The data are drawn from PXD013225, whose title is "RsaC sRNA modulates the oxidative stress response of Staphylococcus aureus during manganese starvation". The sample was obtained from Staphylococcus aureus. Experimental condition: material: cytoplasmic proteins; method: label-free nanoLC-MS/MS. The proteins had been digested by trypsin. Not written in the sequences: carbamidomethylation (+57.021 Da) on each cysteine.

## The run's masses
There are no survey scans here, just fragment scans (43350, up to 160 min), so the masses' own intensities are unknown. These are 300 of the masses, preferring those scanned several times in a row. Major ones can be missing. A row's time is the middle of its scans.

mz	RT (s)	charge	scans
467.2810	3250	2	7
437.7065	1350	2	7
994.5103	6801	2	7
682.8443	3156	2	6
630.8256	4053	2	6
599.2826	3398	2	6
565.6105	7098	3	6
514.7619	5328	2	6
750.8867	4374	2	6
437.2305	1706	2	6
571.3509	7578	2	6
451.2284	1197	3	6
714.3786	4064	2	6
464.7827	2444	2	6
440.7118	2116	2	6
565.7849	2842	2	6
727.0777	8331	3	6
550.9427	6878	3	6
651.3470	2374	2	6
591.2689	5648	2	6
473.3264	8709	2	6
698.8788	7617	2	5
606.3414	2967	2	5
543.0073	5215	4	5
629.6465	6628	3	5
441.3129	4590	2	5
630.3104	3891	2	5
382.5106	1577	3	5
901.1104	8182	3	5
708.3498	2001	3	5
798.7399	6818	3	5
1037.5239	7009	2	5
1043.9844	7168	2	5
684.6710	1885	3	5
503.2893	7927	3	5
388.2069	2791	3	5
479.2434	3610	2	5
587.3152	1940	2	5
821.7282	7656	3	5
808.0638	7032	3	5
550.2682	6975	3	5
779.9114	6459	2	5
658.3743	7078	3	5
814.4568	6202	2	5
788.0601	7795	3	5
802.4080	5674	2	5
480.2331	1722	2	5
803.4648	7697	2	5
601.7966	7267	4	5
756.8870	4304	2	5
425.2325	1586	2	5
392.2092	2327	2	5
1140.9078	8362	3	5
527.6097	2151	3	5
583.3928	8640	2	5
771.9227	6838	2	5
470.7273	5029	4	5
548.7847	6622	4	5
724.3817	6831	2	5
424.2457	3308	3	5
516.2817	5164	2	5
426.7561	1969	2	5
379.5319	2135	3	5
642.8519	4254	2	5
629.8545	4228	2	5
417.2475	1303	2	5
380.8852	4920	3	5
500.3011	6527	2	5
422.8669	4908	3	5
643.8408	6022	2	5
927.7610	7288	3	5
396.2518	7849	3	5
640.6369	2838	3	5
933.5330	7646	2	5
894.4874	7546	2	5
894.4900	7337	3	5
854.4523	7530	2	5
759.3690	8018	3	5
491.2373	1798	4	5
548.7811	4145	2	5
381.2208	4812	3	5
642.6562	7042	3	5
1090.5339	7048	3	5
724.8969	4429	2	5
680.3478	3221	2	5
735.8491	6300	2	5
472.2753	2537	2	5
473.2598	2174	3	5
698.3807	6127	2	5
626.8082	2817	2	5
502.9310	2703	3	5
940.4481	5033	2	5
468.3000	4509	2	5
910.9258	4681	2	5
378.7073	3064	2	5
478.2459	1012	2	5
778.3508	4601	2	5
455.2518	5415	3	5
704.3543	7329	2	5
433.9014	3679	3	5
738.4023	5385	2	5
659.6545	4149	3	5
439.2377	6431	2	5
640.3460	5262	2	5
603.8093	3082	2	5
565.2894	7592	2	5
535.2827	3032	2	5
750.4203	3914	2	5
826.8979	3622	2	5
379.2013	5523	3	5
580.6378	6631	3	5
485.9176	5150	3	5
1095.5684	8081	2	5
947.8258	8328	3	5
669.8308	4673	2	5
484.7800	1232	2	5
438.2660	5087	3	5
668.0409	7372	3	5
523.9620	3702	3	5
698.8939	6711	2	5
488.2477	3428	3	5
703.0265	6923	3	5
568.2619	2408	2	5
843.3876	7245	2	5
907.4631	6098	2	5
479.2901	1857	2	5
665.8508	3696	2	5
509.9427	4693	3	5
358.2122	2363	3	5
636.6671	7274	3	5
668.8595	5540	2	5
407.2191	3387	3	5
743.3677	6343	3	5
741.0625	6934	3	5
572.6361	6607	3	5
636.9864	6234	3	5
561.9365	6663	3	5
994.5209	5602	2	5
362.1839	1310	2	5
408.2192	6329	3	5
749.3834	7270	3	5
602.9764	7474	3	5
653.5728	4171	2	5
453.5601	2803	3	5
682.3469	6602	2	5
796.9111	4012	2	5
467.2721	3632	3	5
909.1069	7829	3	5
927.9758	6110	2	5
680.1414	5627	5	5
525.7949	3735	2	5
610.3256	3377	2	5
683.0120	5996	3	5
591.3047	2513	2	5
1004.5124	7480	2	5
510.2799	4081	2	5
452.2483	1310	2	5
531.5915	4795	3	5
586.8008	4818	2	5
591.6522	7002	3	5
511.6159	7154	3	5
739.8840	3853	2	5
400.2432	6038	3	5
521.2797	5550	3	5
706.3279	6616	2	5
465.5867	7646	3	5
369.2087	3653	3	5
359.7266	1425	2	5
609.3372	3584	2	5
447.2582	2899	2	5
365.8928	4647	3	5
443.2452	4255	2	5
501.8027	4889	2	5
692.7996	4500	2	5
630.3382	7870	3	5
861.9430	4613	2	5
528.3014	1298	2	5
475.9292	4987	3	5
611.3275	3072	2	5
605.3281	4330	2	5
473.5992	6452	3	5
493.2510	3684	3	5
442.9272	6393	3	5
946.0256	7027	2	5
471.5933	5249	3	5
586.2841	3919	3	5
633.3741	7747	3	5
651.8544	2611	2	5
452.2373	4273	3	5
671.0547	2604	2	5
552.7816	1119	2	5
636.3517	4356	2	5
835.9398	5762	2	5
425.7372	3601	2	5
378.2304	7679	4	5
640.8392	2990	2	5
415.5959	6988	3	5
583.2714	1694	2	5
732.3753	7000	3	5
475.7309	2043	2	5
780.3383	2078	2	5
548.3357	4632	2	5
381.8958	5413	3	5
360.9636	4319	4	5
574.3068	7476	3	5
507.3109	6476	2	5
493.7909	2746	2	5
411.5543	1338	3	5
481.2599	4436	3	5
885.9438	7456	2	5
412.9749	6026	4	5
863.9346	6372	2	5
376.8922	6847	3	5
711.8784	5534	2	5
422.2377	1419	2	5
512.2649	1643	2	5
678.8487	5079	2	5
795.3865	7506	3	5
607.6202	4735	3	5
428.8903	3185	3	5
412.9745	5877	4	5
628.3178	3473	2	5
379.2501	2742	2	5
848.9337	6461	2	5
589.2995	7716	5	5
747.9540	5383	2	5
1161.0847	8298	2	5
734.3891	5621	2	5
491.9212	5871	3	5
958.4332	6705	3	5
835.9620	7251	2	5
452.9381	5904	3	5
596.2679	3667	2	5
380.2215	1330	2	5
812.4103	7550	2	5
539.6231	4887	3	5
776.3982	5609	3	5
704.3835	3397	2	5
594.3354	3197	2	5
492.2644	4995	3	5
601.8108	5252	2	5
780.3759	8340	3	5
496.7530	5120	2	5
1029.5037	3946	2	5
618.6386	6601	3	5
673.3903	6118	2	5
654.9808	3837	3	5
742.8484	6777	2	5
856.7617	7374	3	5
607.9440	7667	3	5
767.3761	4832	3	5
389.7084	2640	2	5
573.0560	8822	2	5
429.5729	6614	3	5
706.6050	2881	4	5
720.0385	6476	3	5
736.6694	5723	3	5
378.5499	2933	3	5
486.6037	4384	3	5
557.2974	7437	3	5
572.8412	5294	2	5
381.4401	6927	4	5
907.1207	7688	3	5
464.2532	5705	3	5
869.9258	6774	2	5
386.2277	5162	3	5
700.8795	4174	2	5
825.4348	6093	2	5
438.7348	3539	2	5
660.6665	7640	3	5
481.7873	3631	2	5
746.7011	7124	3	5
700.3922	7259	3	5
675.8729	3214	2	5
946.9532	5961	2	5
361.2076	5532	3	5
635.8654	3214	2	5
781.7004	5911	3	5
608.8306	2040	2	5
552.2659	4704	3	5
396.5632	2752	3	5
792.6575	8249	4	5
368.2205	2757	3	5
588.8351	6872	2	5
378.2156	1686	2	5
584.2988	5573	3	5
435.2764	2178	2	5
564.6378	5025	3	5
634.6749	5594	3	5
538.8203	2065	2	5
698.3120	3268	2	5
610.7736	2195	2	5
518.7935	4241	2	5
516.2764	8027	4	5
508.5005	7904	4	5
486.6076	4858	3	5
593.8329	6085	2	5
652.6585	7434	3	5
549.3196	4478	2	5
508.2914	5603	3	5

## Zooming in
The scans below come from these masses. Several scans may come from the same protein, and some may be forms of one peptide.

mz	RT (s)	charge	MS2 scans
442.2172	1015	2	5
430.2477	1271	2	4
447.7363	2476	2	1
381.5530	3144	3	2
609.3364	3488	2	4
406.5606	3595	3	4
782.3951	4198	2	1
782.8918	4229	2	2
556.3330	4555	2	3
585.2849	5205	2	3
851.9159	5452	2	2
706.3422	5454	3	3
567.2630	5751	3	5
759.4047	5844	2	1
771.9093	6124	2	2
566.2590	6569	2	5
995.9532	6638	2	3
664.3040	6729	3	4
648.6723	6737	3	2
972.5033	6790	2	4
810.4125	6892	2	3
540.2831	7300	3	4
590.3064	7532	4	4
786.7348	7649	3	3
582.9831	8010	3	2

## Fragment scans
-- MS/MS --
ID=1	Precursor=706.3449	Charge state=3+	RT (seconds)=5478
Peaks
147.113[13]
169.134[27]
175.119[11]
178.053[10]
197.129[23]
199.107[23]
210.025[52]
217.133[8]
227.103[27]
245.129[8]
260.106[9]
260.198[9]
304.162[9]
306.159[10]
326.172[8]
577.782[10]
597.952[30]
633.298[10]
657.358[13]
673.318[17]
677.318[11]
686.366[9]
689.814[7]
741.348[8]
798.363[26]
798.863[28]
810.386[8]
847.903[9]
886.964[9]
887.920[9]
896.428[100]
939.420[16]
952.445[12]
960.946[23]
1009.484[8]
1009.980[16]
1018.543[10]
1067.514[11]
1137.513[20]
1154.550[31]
Peak labels: 169.13 -> a2, 175.12 -> y1, 197.13 -> b2, 199.11 -> internal PE-CO, 227.10 -> internal PE, 304.16 -> y2, 326.17 -> b3, 597.95 -> y14^3, 673.32 -> y16^3, 677.32 -> y10^2, 741.35 -> y11^2, 798.36 -> y12^2, 798.86 -> y12^2 isotope, 847.90 -> y13^2, 887.92 -> y14-NH3^2, 896.43 -> y14^2, 952.45 -> y15-NH3^2, 960.95 -> y15^2, 1009.48 -> y16^2, 1009.98 -> y16^2 isotope
Candidate peptides: {"VPEPVNQNIYEMNREER": "good, 90%"}
Source protein: Glutamine synthetase (glnA, P0A040)
Looks chimeric with: MQSKEDFIEMR, 2+, precursor 707.33. Ions: 260.11 -> b2, 306.16 -> y2, 810.39 -> y6, 939.42 -> y7, 1067.51 -> y8, 1154.55 -> y9

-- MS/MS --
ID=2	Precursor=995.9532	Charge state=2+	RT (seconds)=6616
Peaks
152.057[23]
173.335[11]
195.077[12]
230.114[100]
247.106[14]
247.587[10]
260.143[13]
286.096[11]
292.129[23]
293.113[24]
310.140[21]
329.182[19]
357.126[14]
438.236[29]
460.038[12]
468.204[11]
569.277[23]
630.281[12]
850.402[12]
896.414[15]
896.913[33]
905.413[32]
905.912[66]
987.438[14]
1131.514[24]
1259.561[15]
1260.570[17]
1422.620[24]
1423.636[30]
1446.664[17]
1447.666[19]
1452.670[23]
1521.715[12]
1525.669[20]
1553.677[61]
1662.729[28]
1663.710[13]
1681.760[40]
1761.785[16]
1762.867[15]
Peak labels: 230.11 -> b2, 260.14 -> internal MK, 292.13 -> y2-H2O, 293.11 -> y2-NH3, 310.14 -> y2, 329.18 -> b3, 438.24 -> y3, 569.28 -> y4, 630.28 -> b10^2, 896.41 -> b14-H2O^2, 896.91 -> b14-NH3^2, 905.41 -> b14^2, 905.91 -> b14^2 isotope, 987.44 -> precursor-NH3^2, 1131.51 -> b9, 1259.56 -> b10, 1260.57 -> y9, 1422.62 -> b11, 1423.64 -> b11 isotope, 1446.66 -> y10, 1447.67 -> y10 isotope, 1525.67 -> a12, 1553.68 -> b12, 1662.73 -> y12, 1681.76 -> b13, 1761.79 -> y13
Candidate peptides: {"TQVSEWERDQYMKQY": "firm, 99%"}
Source protein: Glutamine synthetase (glnA, P0A040)

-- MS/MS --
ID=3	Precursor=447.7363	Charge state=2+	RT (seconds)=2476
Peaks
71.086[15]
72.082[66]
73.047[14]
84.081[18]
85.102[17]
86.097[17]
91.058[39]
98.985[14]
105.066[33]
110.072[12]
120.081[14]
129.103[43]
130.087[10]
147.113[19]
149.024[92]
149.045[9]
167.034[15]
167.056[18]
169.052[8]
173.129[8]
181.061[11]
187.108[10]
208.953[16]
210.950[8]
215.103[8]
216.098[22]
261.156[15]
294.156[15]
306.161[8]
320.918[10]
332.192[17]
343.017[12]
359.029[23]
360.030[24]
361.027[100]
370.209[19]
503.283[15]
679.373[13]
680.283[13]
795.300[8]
Peak labels: 84.08 -> imm K-NH3, 86.10 -> imm L/I, 120.08 -> imm F, 129.10 -> y1-H2O, 130.09 -> y1-NH3, 147.11 -> y1, 216.10 -> b2, 261.16 -> y2, 332.19 -> y3, 679.37 -> y6
Candidate peptides: {"SQSFIANK": "good, 90%"}
Source protein: Chromosome (Plasmid) partitioning protein ParB (noc, A0A0D1FYD1)

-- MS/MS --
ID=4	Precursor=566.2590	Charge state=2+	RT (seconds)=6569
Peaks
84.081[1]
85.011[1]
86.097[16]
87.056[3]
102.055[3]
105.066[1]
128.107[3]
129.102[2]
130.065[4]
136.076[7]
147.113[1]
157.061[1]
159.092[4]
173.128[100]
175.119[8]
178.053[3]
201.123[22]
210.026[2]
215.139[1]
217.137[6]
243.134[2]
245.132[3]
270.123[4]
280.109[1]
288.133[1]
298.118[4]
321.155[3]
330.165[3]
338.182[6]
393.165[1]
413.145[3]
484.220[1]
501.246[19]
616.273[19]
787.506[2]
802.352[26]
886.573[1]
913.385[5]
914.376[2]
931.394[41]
Peak labels: 86.10 -> imm L/I, 102.06 -> imm E, 136.08 -> imm Y, 159.09 -> imm W, 173.13 -> a2, 175.12 -> y1, 201.12 -> b2, 215.14 -> internal IE-CO, 243.13 -> internal IE, 321.16 -> y2-NH3, 330.17 -> b3, 338.18 -> y2, 393.17 -> y5-NH3^2, 484.22 -> y3-NH3, 501.25 -> y3, 616.27 -> y4, 802.35 -> y5, 913.39 -> y6-H2O, 914.38 -> y6-NH3, 931.39 -> y6
Candidate peptides: {"SIEWDYYR": "firm, 99%"}
Source protein: Glutamine synthetase (glnA, P0A040)

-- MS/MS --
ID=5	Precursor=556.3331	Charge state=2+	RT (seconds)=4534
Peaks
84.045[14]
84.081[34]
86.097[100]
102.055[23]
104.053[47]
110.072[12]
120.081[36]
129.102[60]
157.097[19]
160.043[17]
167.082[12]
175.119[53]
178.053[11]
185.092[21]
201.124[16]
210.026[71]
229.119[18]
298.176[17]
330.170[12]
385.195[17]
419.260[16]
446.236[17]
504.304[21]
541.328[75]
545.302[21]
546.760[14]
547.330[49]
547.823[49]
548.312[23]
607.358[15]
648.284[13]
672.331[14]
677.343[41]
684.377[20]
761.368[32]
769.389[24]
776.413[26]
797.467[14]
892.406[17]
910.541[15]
Peak labels: 86.10 -> imm L/I, 157.10 -> a2, 167.08 -> b2-H2O, 175.12 -> y1, 185.09 -> b2, 298.18 -> b3, 446.24 -> y4, 504.30 -> y9-NH3^2, 545.30 -> y5, 547.33 -> precursor-H2O^2, 547.82 -> precursor-NH3^2, 684.38 -> y6-NH3, 797.47 -> y7-NH3, 910.54 -> y8-NH3
Candidate peptides: {"SPLIRVPSSR": "firm, 99%"}
Source protein: Glutamine synthetase (glnA, P0A040)

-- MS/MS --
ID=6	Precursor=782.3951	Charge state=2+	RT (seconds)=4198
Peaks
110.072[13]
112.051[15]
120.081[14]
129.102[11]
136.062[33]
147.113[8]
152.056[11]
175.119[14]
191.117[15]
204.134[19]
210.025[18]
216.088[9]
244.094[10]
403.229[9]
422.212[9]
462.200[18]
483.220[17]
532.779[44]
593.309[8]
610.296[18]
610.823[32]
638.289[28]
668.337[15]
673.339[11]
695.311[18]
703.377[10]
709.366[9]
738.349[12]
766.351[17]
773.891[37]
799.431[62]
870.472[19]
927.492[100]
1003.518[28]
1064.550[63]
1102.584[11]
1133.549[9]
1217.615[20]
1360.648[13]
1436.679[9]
Peak labels: 120.08 -> imm F, 129.10 -> y1-H2O, 147.11 -> y1, 191.12 -> a2, 204.13 -> y2, 462.20 -> b4, 673.34 -> y12^2, 703.38 -> y6, 1003.52 -> y9, 1102.58 -> y10, 1217.62 -> y11, 1360.65 -> b12
Candidate peptides: {"FAQDVTQARDEVGK": "firm, 99%"}
Source protein: Chromosome (Plasmid) partitioning protein ParB (noc, A0A0D1FYD1)

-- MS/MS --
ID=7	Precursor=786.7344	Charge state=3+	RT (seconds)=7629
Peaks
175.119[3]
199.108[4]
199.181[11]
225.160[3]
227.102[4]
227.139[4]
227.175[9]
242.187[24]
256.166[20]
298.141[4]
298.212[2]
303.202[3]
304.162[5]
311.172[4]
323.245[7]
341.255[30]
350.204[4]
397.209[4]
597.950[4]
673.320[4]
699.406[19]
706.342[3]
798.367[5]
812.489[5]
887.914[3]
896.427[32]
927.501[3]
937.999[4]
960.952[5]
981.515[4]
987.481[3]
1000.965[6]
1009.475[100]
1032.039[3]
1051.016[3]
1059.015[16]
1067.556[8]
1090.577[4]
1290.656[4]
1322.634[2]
Against scan 1, this peptide measures about 241.17 Da heavier. Shared peaks include that scan's y1, y2, y12^2, y14^2, y15^2, y16^2 and y16^3.
Peak labels: 175.12 -> y1, 199.11 -> internal PE-CO, 225.16 -> b2-NH3, 227.10 -> internal PE, 242.19 -> b2, 304.16 -> y2, 311.17 -> internal PVN, 323.25 -> b3-H2O, 341.26 -> b3, 673.32 -> y16^3, 706.34 -> y17^3, 798.37 -> y12^2, 887.91 -> y14-NH3^2, 896.43 -> y14^2, 960.95 -> y15^2, 1000.97 -> y16-NH3^2, 1009.48 -> y16^2, 1059.02 -> y17^2
Candidate peptides: {"LKVPEPVNQNIYEMNREER": "good, 90%"}
Source protein: Glutamine synthetase (glnA, P0A040)
Looks chimeric with: ILATSGTANKLAEYDIPAEVVGK, 3+, precursor 787.43. Ions: 227.18 -> b2, 298.21 -> b3, 303.20 -> y3, 699.41 -> y7, 812.49 -> y8, 1090.58 -> y10, 1290.66 -> y12

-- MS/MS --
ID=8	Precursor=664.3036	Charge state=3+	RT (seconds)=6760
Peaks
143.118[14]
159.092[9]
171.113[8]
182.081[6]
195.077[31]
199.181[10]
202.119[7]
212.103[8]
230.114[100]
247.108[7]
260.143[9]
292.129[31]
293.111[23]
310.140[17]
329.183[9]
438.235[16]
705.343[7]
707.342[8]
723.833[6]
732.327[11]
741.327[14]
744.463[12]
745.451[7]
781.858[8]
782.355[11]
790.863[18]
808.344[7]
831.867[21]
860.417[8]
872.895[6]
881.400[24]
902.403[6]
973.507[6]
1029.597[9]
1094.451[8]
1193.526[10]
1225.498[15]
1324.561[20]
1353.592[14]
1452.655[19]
Same neutral mass as scan 2, in a different charge state, but 2 min later. Recurring here: that scan's b2, b3, y2 and y3.
Peak labels: 159.09 -> imm W, 182.08 -> y1, 202.12 -> a2, 212.10 -> b2-H2O, 230.11 -> b2, 260.14 -> internal MK, 292.13 -> y2-H2O, 293.11 -> y2-NH3, 310.14 -> y2, 329.18 -> b3, 438.24 -> y3, 723.83 -> y10^2, 831.87 -> y12^2, 881.40 -> y13^2
Candidate peptides: {"TQVSEWERDQYMKQY": "firm, 99%"}
Source protein: Glutamine synthetase (glnA, P0A040)

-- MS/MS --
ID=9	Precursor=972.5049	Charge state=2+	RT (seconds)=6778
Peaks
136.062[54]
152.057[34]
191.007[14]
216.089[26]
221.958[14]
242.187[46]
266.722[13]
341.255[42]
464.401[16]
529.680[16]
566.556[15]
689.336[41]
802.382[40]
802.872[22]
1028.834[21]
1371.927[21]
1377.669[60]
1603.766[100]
Compared with scan 7, this peptide measures about 414.19 Da lighter. Recurring here: that scan's b2 and b3. Shifted by that mass, divided by the ion's charge: scan 7's y14^2 to 689.34 (y11^2 here), y16^2 to 802.38 (y13^2 here).
Peak labels: 242.19 -> b2, 341.26 -> b3, 689.34 -> y11^2, 802.38 -> y13^2, 1377.67 -> y11, 1603.77 -> y13
Candidate peptides: {"LKVPEPVNQNIYEMNR": "tentative, 60%"}
Source protein: Glutamine synthetase (glnA, P0A040), if the peptide is right

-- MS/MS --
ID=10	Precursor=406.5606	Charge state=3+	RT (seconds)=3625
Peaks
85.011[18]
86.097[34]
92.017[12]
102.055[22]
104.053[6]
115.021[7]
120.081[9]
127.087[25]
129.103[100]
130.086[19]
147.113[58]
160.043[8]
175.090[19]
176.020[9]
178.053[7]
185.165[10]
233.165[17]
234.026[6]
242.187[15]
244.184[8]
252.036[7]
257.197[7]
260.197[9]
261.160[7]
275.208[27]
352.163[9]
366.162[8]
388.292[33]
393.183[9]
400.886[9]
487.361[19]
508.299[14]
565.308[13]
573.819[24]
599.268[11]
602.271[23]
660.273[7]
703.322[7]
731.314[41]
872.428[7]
Peak labels: 86.10 -> imm L/I, 102.06 -> imm E, 104.05 -> imm M, 129.10 -> y1-H2O, 130.09 -> y1-NH3, 147.11 -> y1, 175.09 -> a2, 242.19 -> internal IK, 244.18 -> y4^2, 257.20 -> y2-H2O, 275.21 -> y2, 366.16 -> b6^2, 388.29 -> y3, 400.89 -> precursor-NH3^3, 487.36 -> y4, 508.30 -> y8^2, 565.31 -> y9-NH3^2, 573.82 -> y9^2, 602.27 -> b5, 703.32 -> a6, 731.31 -> b6
Candidate peptides: {"AMRENEVIKK": "firm, 99%"}
Source protein: Glutamine synthetase (glnA, P0A040)

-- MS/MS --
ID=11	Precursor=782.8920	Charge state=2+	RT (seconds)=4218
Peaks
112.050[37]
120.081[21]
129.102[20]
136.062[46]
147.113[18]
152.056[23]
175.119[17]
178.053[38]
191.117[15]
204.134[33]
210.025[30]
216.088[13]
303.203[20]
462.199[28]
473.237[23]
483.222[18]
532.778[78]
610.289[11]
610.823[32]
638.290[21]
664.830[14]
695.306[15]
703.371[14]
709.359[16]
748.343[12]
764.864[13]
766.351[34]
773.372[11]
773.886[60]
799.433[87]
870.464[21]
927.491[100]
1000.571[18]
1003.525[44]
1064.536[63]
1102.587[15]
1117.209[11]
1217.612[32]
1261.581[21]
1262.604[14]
Peak labels: 120.08 -> imm F, 129.10 -> y1-H2O, 147.11 -> y1, 191.12 -> a2, 204.13 -> y2, 303.20 -> y3, 462.20 -> b4, 664.83 -> y12-NH3^2, 703.37 -> y6, 773.89 -> precursor-NH3^2, 1003.53 -> y9, 1102.59 -> y10, 1217.61 -> y11, 1261.58 -> b11
Candidate peptides: {"FAQDVTQARDEVGK with an M+1 precursor": "firm, 99%"}
Source protein: Chromosome (Plasmid) partitioning protein ParB (noc, A0A0D1FYD1)

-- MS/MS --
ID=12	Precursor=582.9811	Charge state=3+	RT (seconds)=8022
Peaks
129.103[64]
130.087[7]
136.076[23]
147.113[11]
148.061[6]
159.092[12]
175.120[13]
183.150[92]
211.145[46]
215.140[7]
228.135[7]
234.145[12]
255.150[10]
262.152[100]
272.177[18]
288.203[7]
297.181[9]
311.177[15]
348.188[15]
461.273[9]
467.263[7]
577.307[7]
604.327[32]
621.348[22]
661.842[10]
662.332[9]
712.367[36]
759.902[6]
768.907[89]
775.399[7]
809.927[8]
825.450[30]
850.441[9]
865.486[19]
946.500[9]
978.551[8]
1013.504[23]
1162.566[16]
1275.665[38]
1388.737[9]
Peak labels: 129.10 -> y1-H2O, 130.09 -> y1-NH3, 136.08 -> imm Y, 147.11 -> y1, 234.15 -> y2, 311.18 -> b6^2, 348.19 -> y3, 461.27 -> y4, 467.26 -> b5-NH3, 577.31 -> precursor-NH3^3, 604.33 -> b6-NH3, 621.35 -> b6, 809.93 -> y14^2, 850.44 -> y7, 1013.50 -> y8
Candidate peptides: {"KALGNHIYNQFINSK": "firm, 99%"}
Source protein: Glutamine synthetase (glnA, P0A040)

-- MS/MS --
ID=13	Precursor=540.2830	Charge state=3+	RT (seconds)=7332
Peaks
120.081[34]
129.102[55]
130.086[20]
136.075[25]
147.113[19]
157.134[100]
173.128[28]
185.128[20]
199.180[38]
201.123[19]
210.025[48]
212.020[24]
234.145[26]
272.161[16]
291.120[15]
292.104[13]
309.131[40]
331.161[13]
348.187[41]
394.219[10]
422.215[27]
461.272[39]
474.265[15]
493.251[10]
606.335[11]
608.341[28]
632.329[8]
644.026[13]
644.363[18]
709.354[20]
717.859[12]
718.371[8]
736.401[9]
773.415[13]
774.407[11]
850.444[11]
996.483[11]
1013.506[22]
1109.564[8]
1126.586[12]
Relative to scan 12, this peptide measures about 128.09 Da lighter. The peaks in common include scan 12's y1, y2, y3, y4, y7 and y8. Moved by the same mass: that scan's b6 to 493.25 (b5 here).
Peak labels: 120.08 -> imm F, 129.10 -> y1-H2O, 130.09 -> y1-NH3, 136.08 -> imm Y, 147.11 -> y1, 157.13 -> a2, 185.13 -> b2, 234.15 -> y2, 309.13 -> internal GNH, 331.16 -> y3-NH3, 348.19 -> y3, 422.22 -> internal LGNH, 461.27 -> y4, 493.25 -> b5, 606.34 -> b6, 608.34 -> y5, 632.33 -> y10^2, 717.86 -> y12^2, 736.40 -> y6, 774.41 -> y13^2, 850.44 -> y7, 996.48 -> y8-NH3, 1013.51 -> y8, 1109.56 -> y9-NH3, 1126.59 -> y9
Candidate peptides: {"ALGNHIYNQFINSK": "firm, 99%"}
Source protein: Glutamine synthetase (glnA, P0A040)

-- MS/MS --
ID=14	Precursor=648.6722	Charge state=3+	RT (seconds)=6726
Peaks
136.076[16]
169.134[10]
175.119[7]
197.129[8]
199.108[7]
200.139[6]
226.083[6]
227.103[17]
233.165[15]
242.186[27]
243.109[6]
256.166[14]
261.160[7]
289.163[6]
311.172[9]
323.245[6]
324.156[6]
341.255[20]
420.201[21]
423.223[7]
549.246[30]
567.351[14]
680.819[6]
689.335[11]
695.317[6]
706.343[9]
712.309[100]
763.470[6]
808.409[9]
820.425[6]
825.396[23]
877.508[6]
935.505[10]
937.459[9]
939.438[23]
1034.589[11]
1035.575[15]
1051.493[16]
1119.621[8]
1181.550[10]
Relative to scan 7, this peptide measures about 414.19 Da lighter. The peaks in common include scan 7's b2, b3 and y1. Shifted by that mass, divided by the ion's charge: that scan's y14^2 to 689.34 (y11^2 here).
Peak labels: 136.08 -> imm Y, 169.13 -> internal VP-CO, 175.12 -> y1, 197.13 -> internal VP, 199.11 -> internal PE-CO, 227.10 -> internal PE, 242.19 -> b2, 243.11 -> internal NQ, 289.16 -> y2, 311.17 -> internal PVN, 323.25 -> b3-H2O, 324.16 -> internal PEP, 341.26 -> b3, 420.20 -> y3, 423.22 -> internal VPEP, 549.25 -> y4, 567.35 -> b5, 680.82 -> y11-NH3^2, 689.34 -> y11^2, 712.31 -> y5, 763.47 -> b7, 825.40 -> y6, 877.51 -> b8, 939.44 -> y7, 1119.62 -> b10, 1181.55 -> y9
Candidate peptides: {"LKVPEPVNQNIYEMNR": "firm, 99%"}
Source protein: Glutamine synthetase (glnA, P0A040)

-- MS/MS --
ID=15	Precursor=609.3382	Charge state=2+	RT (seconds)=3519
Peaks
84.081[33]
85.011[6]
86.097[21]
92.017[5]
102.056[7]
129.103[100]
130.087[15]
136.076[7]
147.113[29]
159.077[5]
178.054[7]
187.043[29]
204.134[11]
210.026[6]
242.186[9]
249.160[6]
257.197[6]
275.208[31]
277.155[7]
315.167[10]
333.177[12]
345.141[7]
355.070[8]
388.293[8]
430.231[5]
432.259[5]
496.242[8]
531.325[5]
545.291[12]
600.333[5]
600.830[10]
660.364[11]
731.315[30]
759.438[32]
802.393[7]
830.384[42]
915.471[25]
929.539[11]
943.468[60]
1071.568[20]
The same neutral mass as scan 10, at another charge, but 2 min earlier. Recurring here: scan 10's b6, y1, y2 and y3.
Peak labels: 84.08 -> imm K-NH3, 86.10 -> imm L/I, 102.06 -> imm E, 129.10 -> y1-H2O, 130.09 -> y1-NH3, 147.11 -> y1, 242.19 -> internal IK, 257.20 -> y2-H2O, 275.21 -> y2, 388.29 -> y3, 600.33 -> precursor-H2O^2, 600.83 -> precursor-NH3^2, 731.32 -> b6, 802.39 -> a7, 830.38 -> b7, 915.47 -> a8, 943.47 -> b8, 1071.57 -> b9
Candidate peptides: {"AMRENEVIKK": "good, 90%"}
Source protein: Glutamine synthetase (glnA, P0A040)

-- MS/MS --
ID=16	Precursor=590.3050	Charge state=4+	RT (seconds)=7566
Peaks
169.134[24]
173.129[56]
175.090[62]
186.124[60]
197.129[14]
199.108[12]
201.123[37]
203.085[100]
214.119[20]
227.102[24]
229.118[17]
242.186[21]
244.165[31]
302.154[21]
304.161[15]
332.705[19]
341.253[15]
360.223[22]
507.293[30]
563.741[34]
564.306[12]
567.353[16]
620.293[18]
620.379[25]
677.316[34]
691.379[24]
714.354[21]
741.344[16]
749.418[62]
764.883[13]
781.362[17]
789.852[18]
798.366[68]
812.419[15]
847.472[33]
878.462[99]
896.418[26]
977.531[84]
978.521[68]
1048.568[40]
The same neutral mass as scan 7, in a different charge state. Shared peaks include that scan's b2, b3, y2, y12^2 and y14^2.
Peak labels: 242.19 -> b2, 304.16 -> y2, 332.71 -> b6^2, 341.25 -> b3, 563.74 -> y8^2, 567.35 -> b5, 620.29 -> y9^2, 677.32 -> y10^2, 741.34 -> y11^2, 789.85 -> y12-NH3^2, 798.37 -> y12^2, 896.42 -> y14^2
Candidate peptides: {"LKVPEPVNQNIYEMNREER": "firm, 99%"}
Source protein: Glutamine synthetase (glnA, P0A040)

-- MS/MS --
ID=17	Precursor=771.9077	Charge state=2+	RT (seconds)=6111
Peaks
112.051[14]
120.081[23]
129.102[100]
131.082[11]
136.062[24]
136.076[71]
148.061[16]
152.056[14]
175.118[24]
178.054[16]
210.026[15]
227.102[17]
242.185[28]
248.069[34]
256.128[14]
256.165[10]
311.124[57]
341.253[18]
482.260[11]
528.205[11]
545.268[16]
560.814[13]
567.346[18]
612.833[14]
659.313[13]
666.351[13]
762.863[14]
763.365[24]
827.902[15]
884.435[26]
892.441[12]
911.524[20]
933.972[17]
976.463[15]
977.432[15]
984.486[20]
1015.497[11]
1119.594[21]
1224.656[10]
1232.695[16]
Relative to scan 14, the neutral mass is about 401.19 Da lighter. The peaks in common include scan 14's b2, b3 and b5. Moved by the same mass: that scan's y5 to 311.12 (y2 here).
Peak labels: 136.08 -> imm Y, 148.06 -> y1, 242.19 -> b2, 311.12 -> y2, 341.25 -> b3, 567.35 -> b5, 666.35 -> internal PVNQNI, 976.46 -> y8, 1119.59 -> b10, 1232.70 -> b11
Candidate peptides: {"LKVPEPVNQNIYE": "good, 90%"}
Source protein: Glutamine synthetase (glnA, P0A040)

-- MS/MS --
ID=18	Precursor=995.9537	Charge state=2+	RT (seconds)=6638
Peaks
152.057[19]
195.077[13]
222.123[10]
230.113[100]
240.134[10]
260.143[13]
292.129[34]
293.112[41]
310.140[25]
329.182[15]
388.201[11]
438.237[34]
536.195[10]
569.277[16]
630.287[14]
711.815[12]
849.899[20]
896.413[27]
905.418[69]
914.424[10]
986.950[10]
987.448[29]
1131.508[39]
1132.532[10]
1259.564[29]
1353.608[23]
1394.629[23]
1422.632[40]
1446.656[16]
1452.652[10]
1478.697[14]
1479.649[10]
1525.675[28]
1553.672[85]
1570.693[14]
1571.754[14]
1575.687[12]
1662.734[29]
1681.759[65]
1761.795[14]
Same precursor as scan 2 and at about the same time. Shared peaks include that scan's b13, b14^2, y2, y3, y4, y10, y12 and y13.
Peak labels: 230.11 -> b2, 260.14 -> internal MK, 292.13 -> y2-H2O, 293.11 -> y2-NH3, 310.14 -> y2, 329.18 -> b3, 388.20 -> internal MKQ, 438.24 -> y3, 569.28 -> y4, 630.29 -> b10^2, 711.82 -> b11^2, 896.41 -> b14-H2O^2, 905.42 -> b14^2, 986.95 -> precursor-H2O^2, 987.45 -> precursor-NH3^2, 1131.51 -> b9, 1259.56 -> b10, 1394.63 -> a11, 1422.63 -> b11, 1446.66 -> y10, 1525.68 -> a12, 1553.67 -> b12, 1575.69 -> y11, 1662.73 -> y12, 1681.76 -> b13, 1761.80 -> y13
Candidate peptides: {"TQVSEWERDQYMKQY": "firm, 98%"}
Source protein: Glutamine synthetase (glnA, P0A040)

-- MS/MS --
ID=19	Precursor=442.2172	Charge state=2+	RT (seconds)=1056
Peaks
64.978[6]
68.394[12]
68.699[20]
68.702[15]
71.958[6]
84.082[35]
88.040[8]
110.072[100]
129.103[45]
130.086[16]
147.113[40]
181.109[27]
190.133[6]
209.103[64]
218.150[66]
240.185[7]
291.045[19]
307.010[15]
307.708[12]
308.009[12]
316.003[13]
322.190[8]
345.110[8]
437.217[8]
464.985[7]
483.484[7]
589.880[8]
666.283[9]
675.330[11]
Peak labels: 84.08 -> imm K-NH3, 88.04 -> imm D, 110.07 -> imm H, 129.10 -> y1-H2O, 130.09 -> y1-NH3, 147.11 -> y1, 181.11 -> a2, 209.10 -> b2, 218.15 -> y2, 322.19 -> b3, 437.22 -> b4, 666.28 -> b6, 675.33 -> y6
Candidate peptides: {"HALDNDAK": "firm, 99%"}
Source protein: Glycerate kinase (BN1321_170076, A0A0U1MHE2)

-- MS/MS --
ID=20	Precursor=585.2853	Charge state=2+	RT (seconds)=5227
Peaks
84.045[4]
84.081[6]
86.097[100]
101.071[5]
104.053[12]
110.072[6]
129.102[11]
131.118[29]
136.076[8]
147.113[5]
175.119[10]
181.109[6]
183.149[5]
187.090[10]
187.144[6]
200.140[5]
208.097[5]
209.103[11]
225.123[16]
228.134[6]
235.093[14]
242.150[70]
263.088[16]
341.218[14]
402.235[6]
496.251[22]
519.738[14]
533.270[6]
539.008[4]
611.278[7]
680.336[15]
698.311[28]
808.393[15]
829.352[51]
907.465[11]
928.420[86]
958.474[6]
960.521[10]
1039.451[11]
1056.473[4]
Peak labels: 84.05 -> imm Q-NH3, 86.10 -> imm L/I, 101.07 -> imm Q, 104.05 -> imm M, 175.12 -> y1, 200.14 -> internal QV-CO, 225.12 -> b2-NH3, 228.13 -> internal QV, 242.15 -> b2, 341.22 -> b3, 496.25 -> y4, 519.74 -> y9-H2O^2, 611.28 -> y5, 698.31 -> y6, 829.35 -> y7, 928.42 -> y8, 1039.45 -> y9-NH3, 1056.47 -> y9
Candidate peptides: {"IQVMSDFSSR": "firm, 99%"}
Source protein: Glycerate kinase (BN1321_170076, A0A0U1MHE2)

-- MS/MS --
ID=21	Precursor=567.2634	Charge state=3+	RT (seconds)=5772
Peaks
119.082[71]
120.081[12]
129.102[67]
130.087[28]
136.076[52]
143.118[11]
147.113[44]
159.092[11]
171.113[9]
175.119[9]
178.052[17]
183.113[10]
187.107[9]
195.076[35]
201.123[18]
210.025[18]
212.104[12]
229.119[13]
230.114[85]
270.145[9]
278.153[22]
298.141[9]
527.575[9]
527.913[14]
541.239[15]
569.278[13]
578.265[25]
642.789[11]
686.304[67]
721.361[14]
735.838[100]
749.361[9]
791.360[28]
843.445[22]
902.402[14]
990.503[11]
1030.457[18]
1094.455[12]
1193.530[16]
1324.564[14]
Compared with scan 8, this peptide measures about 291.12 Da lighter. Recurring here: that scan's b2. Moved by the same mass, divided by the ion's charge: that scan's y3 to 147.11 (y1 here), y10^2 to 578.27 (y8^2 here), y12^2 to 686.30 (y10^2 here), y13^2 to 735.84 (y11^2 here).
Peak labels: 129.10 -> y1-H2O, 130.09 -> y1-NH3, 136.08 -> imm Y, 147.11 -> y1, 159.09 -> imm W, 187.11 -> internal VS, 212.10 -> b2-H2O, 230.11 -> b2, 278.15 -> y2, 569.28 -> y4, 578.27 -> y8^2, 642.79 -> y9^2, 686.30 -> y10^2, 735.84 -> y11^2, 791.36 -> y12-NH3^2
Candidate peptides: {"TQVSEWERDQYMK": "firm, 99%"}
Source protein: Glutamine synthetase (glnA, P0A040)

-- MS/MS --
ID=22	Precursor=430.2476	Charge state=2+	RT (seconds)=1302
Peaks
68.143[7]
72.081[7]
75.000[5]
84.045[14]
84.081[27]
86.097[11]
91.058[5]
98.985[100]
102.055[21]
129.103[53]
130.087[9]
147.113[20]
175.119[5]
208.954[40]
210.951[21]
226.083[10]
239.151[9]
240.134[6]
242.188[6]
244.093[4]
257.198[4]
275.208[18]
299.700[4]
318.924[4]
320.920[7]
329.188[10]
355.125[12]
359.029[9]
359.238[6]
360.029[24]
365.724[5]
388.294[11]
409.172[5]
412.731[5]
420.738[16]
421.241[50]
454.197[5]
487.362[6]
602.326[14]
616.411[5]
Against scan 10, the neutral mass is about 358.18 Da lighter. Recurring here: that scan's y1, y2, y3 and y4. Moved by the same mass: that scan's b5 to 244.09 (b2 here).
Peak labels: 72.08 -> imm V, 84.05 -> imm E-H2O, 84.08 -> imm K-NH3, 86.10 -> imm L/I, 102.06 -> a1, 129.10 -> y1-H2O, 130.09 -> y1-NH3, 147.11 -> y1, 226.08 -> b2-H2O, 244.09 -> b2, 257.20 -> y2-H2O, 275.21 -> y2, 299.70 -> y5-H2O^2, 355.13 -> b3-H2O, 365.72 -> y6^2, 388.29 -> y3, 421.24 -> precursor-H2O^2, 454.20 -> b4-H2O, 487.36 -> y4, 616.41 -> y5
Candidate peptides: {"ENEVIKK": "firm, 99%"}
Source protein: Glutamine synthetase (glnA, P0A040)

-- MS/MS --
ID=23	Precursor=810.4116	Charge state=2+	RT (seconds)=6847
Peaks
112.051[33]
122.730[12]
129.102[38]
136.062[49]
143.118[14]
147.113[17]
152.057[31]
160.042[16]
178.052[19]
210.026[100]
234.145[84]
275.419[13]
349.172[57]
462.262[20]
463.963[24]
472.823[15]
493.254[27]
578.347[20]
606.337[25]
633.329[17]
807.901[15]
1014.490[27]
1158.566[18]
Relative to scan 13, this peptide measures about 0.98 Da heavier. Shared peaks include that scan's b5, b6, y1 and y2. Shifted by that mass: scan 13's y3 to 349.17, y4 to 462.26, y8 to 1014.49.
Peak labels: 129.10 -> y1-H2O, 147.11 -> y1, 234.15 -> y2, 349.17 -> y3, 462.26 -> y4, 493.25 -> b5, 606.34 -> b6, 1014.49 -> y8, 1158.57 -> b10
Candidate peptides: {"ALGNHIYNQFIN[Deamidated]SK": "good, 90%"}
Source protein: Glutamine synthetase (glnA, P0A040)

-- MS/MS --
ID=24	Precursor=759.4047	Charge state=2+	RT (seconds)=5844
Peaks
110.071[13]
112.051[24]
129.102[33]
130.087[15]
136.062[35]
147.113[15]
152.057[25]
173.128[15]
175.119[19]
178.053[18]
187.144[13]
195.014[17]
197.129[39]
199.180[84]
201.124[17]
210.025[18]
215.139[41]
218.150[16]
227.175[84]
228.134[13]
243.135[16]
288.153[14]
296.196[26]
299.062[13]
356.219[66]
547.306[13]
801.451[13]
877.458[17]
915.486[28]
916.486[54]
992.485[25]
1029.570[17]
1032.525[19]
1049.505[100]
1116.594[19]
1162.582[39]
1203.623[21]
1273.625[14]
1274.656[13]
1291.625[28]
Peak labels: 129.10 -> y1-H2O, 130.09 -> y1-NH3, 147.11 -> y1, 199.18 -> a2, 201.12 -> y2-NH3, 215.14 -> internal LE-CO, 218.15 -> y2, 227.18 -> b2, 243.14 -> internal LE, 356.22 -> b3, 547.31 -> y5, 877.46 -> y8, 992.49 -> y9, 1049.51 -> y10, 1162.58 -> y11, 1273.63 -> y12-H2O, 1291.63 -> y12
Candidate peptides: {"LLEIGDTTQSELAK": "firm, 99%"}
Source protein: Chromosome (Plasmid) partitioning protein ParB (noc, A0A0D1FYD1)

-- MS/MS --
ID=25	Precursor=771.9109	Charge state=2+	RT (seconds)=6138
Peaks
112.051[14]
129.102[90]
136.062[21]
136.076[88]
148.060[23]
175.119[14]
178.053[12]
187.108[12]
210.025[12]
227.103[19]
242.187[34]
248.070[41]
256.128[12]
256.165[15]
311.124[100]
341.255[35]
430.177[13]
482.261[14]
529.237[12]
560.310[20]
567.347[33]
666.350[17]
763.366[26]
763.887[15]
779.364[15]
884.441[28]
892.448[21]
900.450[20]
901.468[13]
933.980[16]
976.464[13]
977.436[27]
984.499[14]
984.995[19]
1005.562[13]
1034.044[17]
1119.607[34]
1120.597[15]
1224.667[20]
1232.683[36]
Same precursor as scan 17 and at about the same time. Recurring here: that scan's b2, b3, b5, b10, b11, y1, y2 and y8.
Peak labels: 136.08 -> imm Y, 148.06 -> y1, 227.10 -> internal PE, 242.19 -> b2, 311.12 -> y2, 341.26 -> b3, 560.31 -> b10^2, 567.35 -> b5, 666.35 -> internal PVNQNI, 976.46 -> y8, 1005.56 -> b9, 1119.61 -> b10, 1232.68 -> b11
Candidate peptides: {"LKVPEPVNQNIYE": "firm, 99%"}
Source protein: Glutamine synthetase (glnA, P0A040)

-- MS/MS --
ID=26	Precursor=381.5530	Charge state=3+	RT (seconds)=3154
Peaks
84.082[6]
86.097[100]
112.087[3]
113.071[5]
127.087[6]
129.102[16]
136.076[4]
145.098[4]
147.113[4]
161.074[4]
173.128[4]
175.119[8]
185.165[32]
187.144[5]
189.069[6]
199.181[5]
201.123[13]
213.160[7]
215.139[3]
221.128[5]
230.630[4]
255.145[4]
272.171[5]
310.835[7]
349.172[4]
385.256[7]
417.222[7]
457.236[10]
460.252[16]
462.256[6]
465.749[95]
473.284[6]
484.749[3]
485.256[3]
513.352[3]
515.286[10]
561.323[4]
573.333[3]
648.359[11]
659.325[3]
Peak labels: 86.10 -> imm L/I, 112.09 -> imm R-NH3, 136.08 -> imm Y, 175.12 -> y1, 185.17 -> a2, 213.16 -> b2, 255.15 -> y2-NH3, 272.17 -> y2, 310.84 -> y7^3, 417.22 -> y6^2, 457.24 -> y7-NH3^2, 465.75 -> y7^2, 515.29 -> y8^2, 659.33 -> internal PNRYQ
Candidate peptides: {"IVPNRYQPR": "firm, 99%"}
Source protein: Chromosome (Plasmid) partitioning protein ParB (noc, A0A0D1FYD1)

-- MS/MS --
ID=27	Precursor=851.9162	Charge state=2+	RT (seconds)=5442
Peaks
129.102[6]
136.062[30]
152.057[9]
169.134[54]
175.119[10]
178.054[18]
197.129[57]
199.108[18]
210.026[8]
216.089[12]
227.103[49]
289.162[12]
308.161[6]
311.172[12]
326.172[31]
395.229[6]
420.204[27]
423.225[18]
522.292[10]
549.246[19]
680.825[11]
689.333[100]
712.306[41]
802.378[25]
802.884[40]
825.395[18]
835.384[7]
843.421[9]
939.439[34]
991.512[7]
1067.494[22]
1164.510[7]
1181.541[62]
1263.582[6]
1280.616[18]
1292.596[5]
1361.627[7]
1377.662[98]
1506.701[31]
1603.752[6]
Relative to scan 14, this peptide measures about 241.18 Da lighter. The peaks in common include that scan's y2, y3, y4, y5, y6, y7, y9 and y11^2. Shifted by that mass: scan 14's b5 to 326.17 (b3 here), b7 to 522.29 (b5 here).
Peak labels: 169.13 -> a2, 175.12 -> y1, 197.13 -> b2, 199.11 -> internal PE-CO, 227.10 -> internal PE, 289.16 -> y2, 308.16 -> b3-H2O, 311.17 -> internal PVN, 326.17 -> b3, 395.23 -> a4, 420.20 -> y3, 423.23 -> b4, 522.29 -> b5, 549.25 -> y4, 680.83 -> y11-NH3^2, 689.33 -> y11^2, 712.31 -> y5, 802.38 -> y13^2, 802.88 -> y13^2 isotope, 825.40 -> y6, 939.44 -> y7, 991.51 -> b9, 1067.49 -> y8, 1164.51 -> y9-NH3, 1181.54 -> y9, 1263.58 -> y10-NH3, 1280.62 -> y10, 1377.66 -> y11, 1506.70 -> y12, 1603.75 -> y13
Candidate peptides: {"VPEPVNQNIYEMNR": "firm, 99%"}
Source protein: Glutamine synthetase (glnA, P0A040)

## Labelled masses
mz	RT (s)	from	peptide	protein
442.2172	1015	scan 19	HALDNDAK	Glycerate kinase (A0A0U1MHE2)
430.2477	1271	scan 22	ENEVIKK	glnA
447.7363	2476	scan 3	SQSFIANK	noc
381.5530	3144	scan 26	IVPNRYQPR	noc
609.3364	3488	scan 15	AMRENEVIKK	glnA
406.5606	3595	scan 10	AMRENEVIKK	glnA
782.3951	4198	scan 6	FAQDVTQARDEVGK	noc
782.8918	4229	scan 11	FAQDVTQARDEVGK with an M+1 precursor	noc
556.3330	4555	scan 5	SPLIRVPSSR	glnA
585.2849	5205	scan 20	IQVMSDFSSR	Glycerate kinase (A0A0U1MHE2)
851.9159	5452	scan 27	VPEPVNQNIYEMNR	glnA
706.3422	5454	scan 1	VPEPVNQNIYEMNREER	glnA
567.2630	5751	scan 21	TQVSEWERDQYMK	glnA
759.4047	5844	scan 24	LLEIGDTTQSELAK	noc
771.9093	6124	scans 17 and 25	LKVPEPVNQNIYE	glnA
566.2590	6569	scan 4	SIEWDYYR	glnA
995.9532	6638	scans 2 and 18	TQVSEWERDQYMKQY	glnA
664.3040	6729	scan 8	TQVSEWERDQYMKQY	glnA
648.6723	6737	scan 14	LKVPEPVNQNIYEMNR	glnA
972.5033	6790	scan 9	LKVPEPVNQNIYEMNR (uncertain)	glnA, if the peptide is right
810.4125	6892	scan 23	ALGNHIYNQFIN[Deamidated]SK	glnA
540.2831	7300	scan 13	ALGNHIYNQFINSK	glnA
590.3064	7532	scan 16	LKVPEPVNQNIYEMNREER	glnA
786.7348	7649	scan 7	LKVPEPVNQNIYEMNREER	glnA
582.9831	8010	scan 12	KALGNHIYNQFINSK	glnA

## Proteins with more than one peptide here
- Scans 1, 2, 4, 5, 7, 8, 10, 12, 13, 14, 15, 16, 17, 18, 21, 22, 23, 25 and 27: 13 peptides of Glutamine synthetase (glnA, P0A040). These scans cover residues 319-328, 364-382 and 400-446 of its 446 residues. Scan 9 may belong here too.
- Scans 3, 6, 11, 24 and 26: 4 peptides of Chromosome (Plasmid) partitioning protein ParB (noc, A0A0D1FYD1). These scans cover residues 37-45, 137-150, 155-162 and 234-247 of its 279 residues.
- Scans 19 and 20: 2 peptides of Glycerate kinase (BN1321_170076, A0A0U1MHE2). These scans cover residues 113-120 and 183-192 of its 374 residues.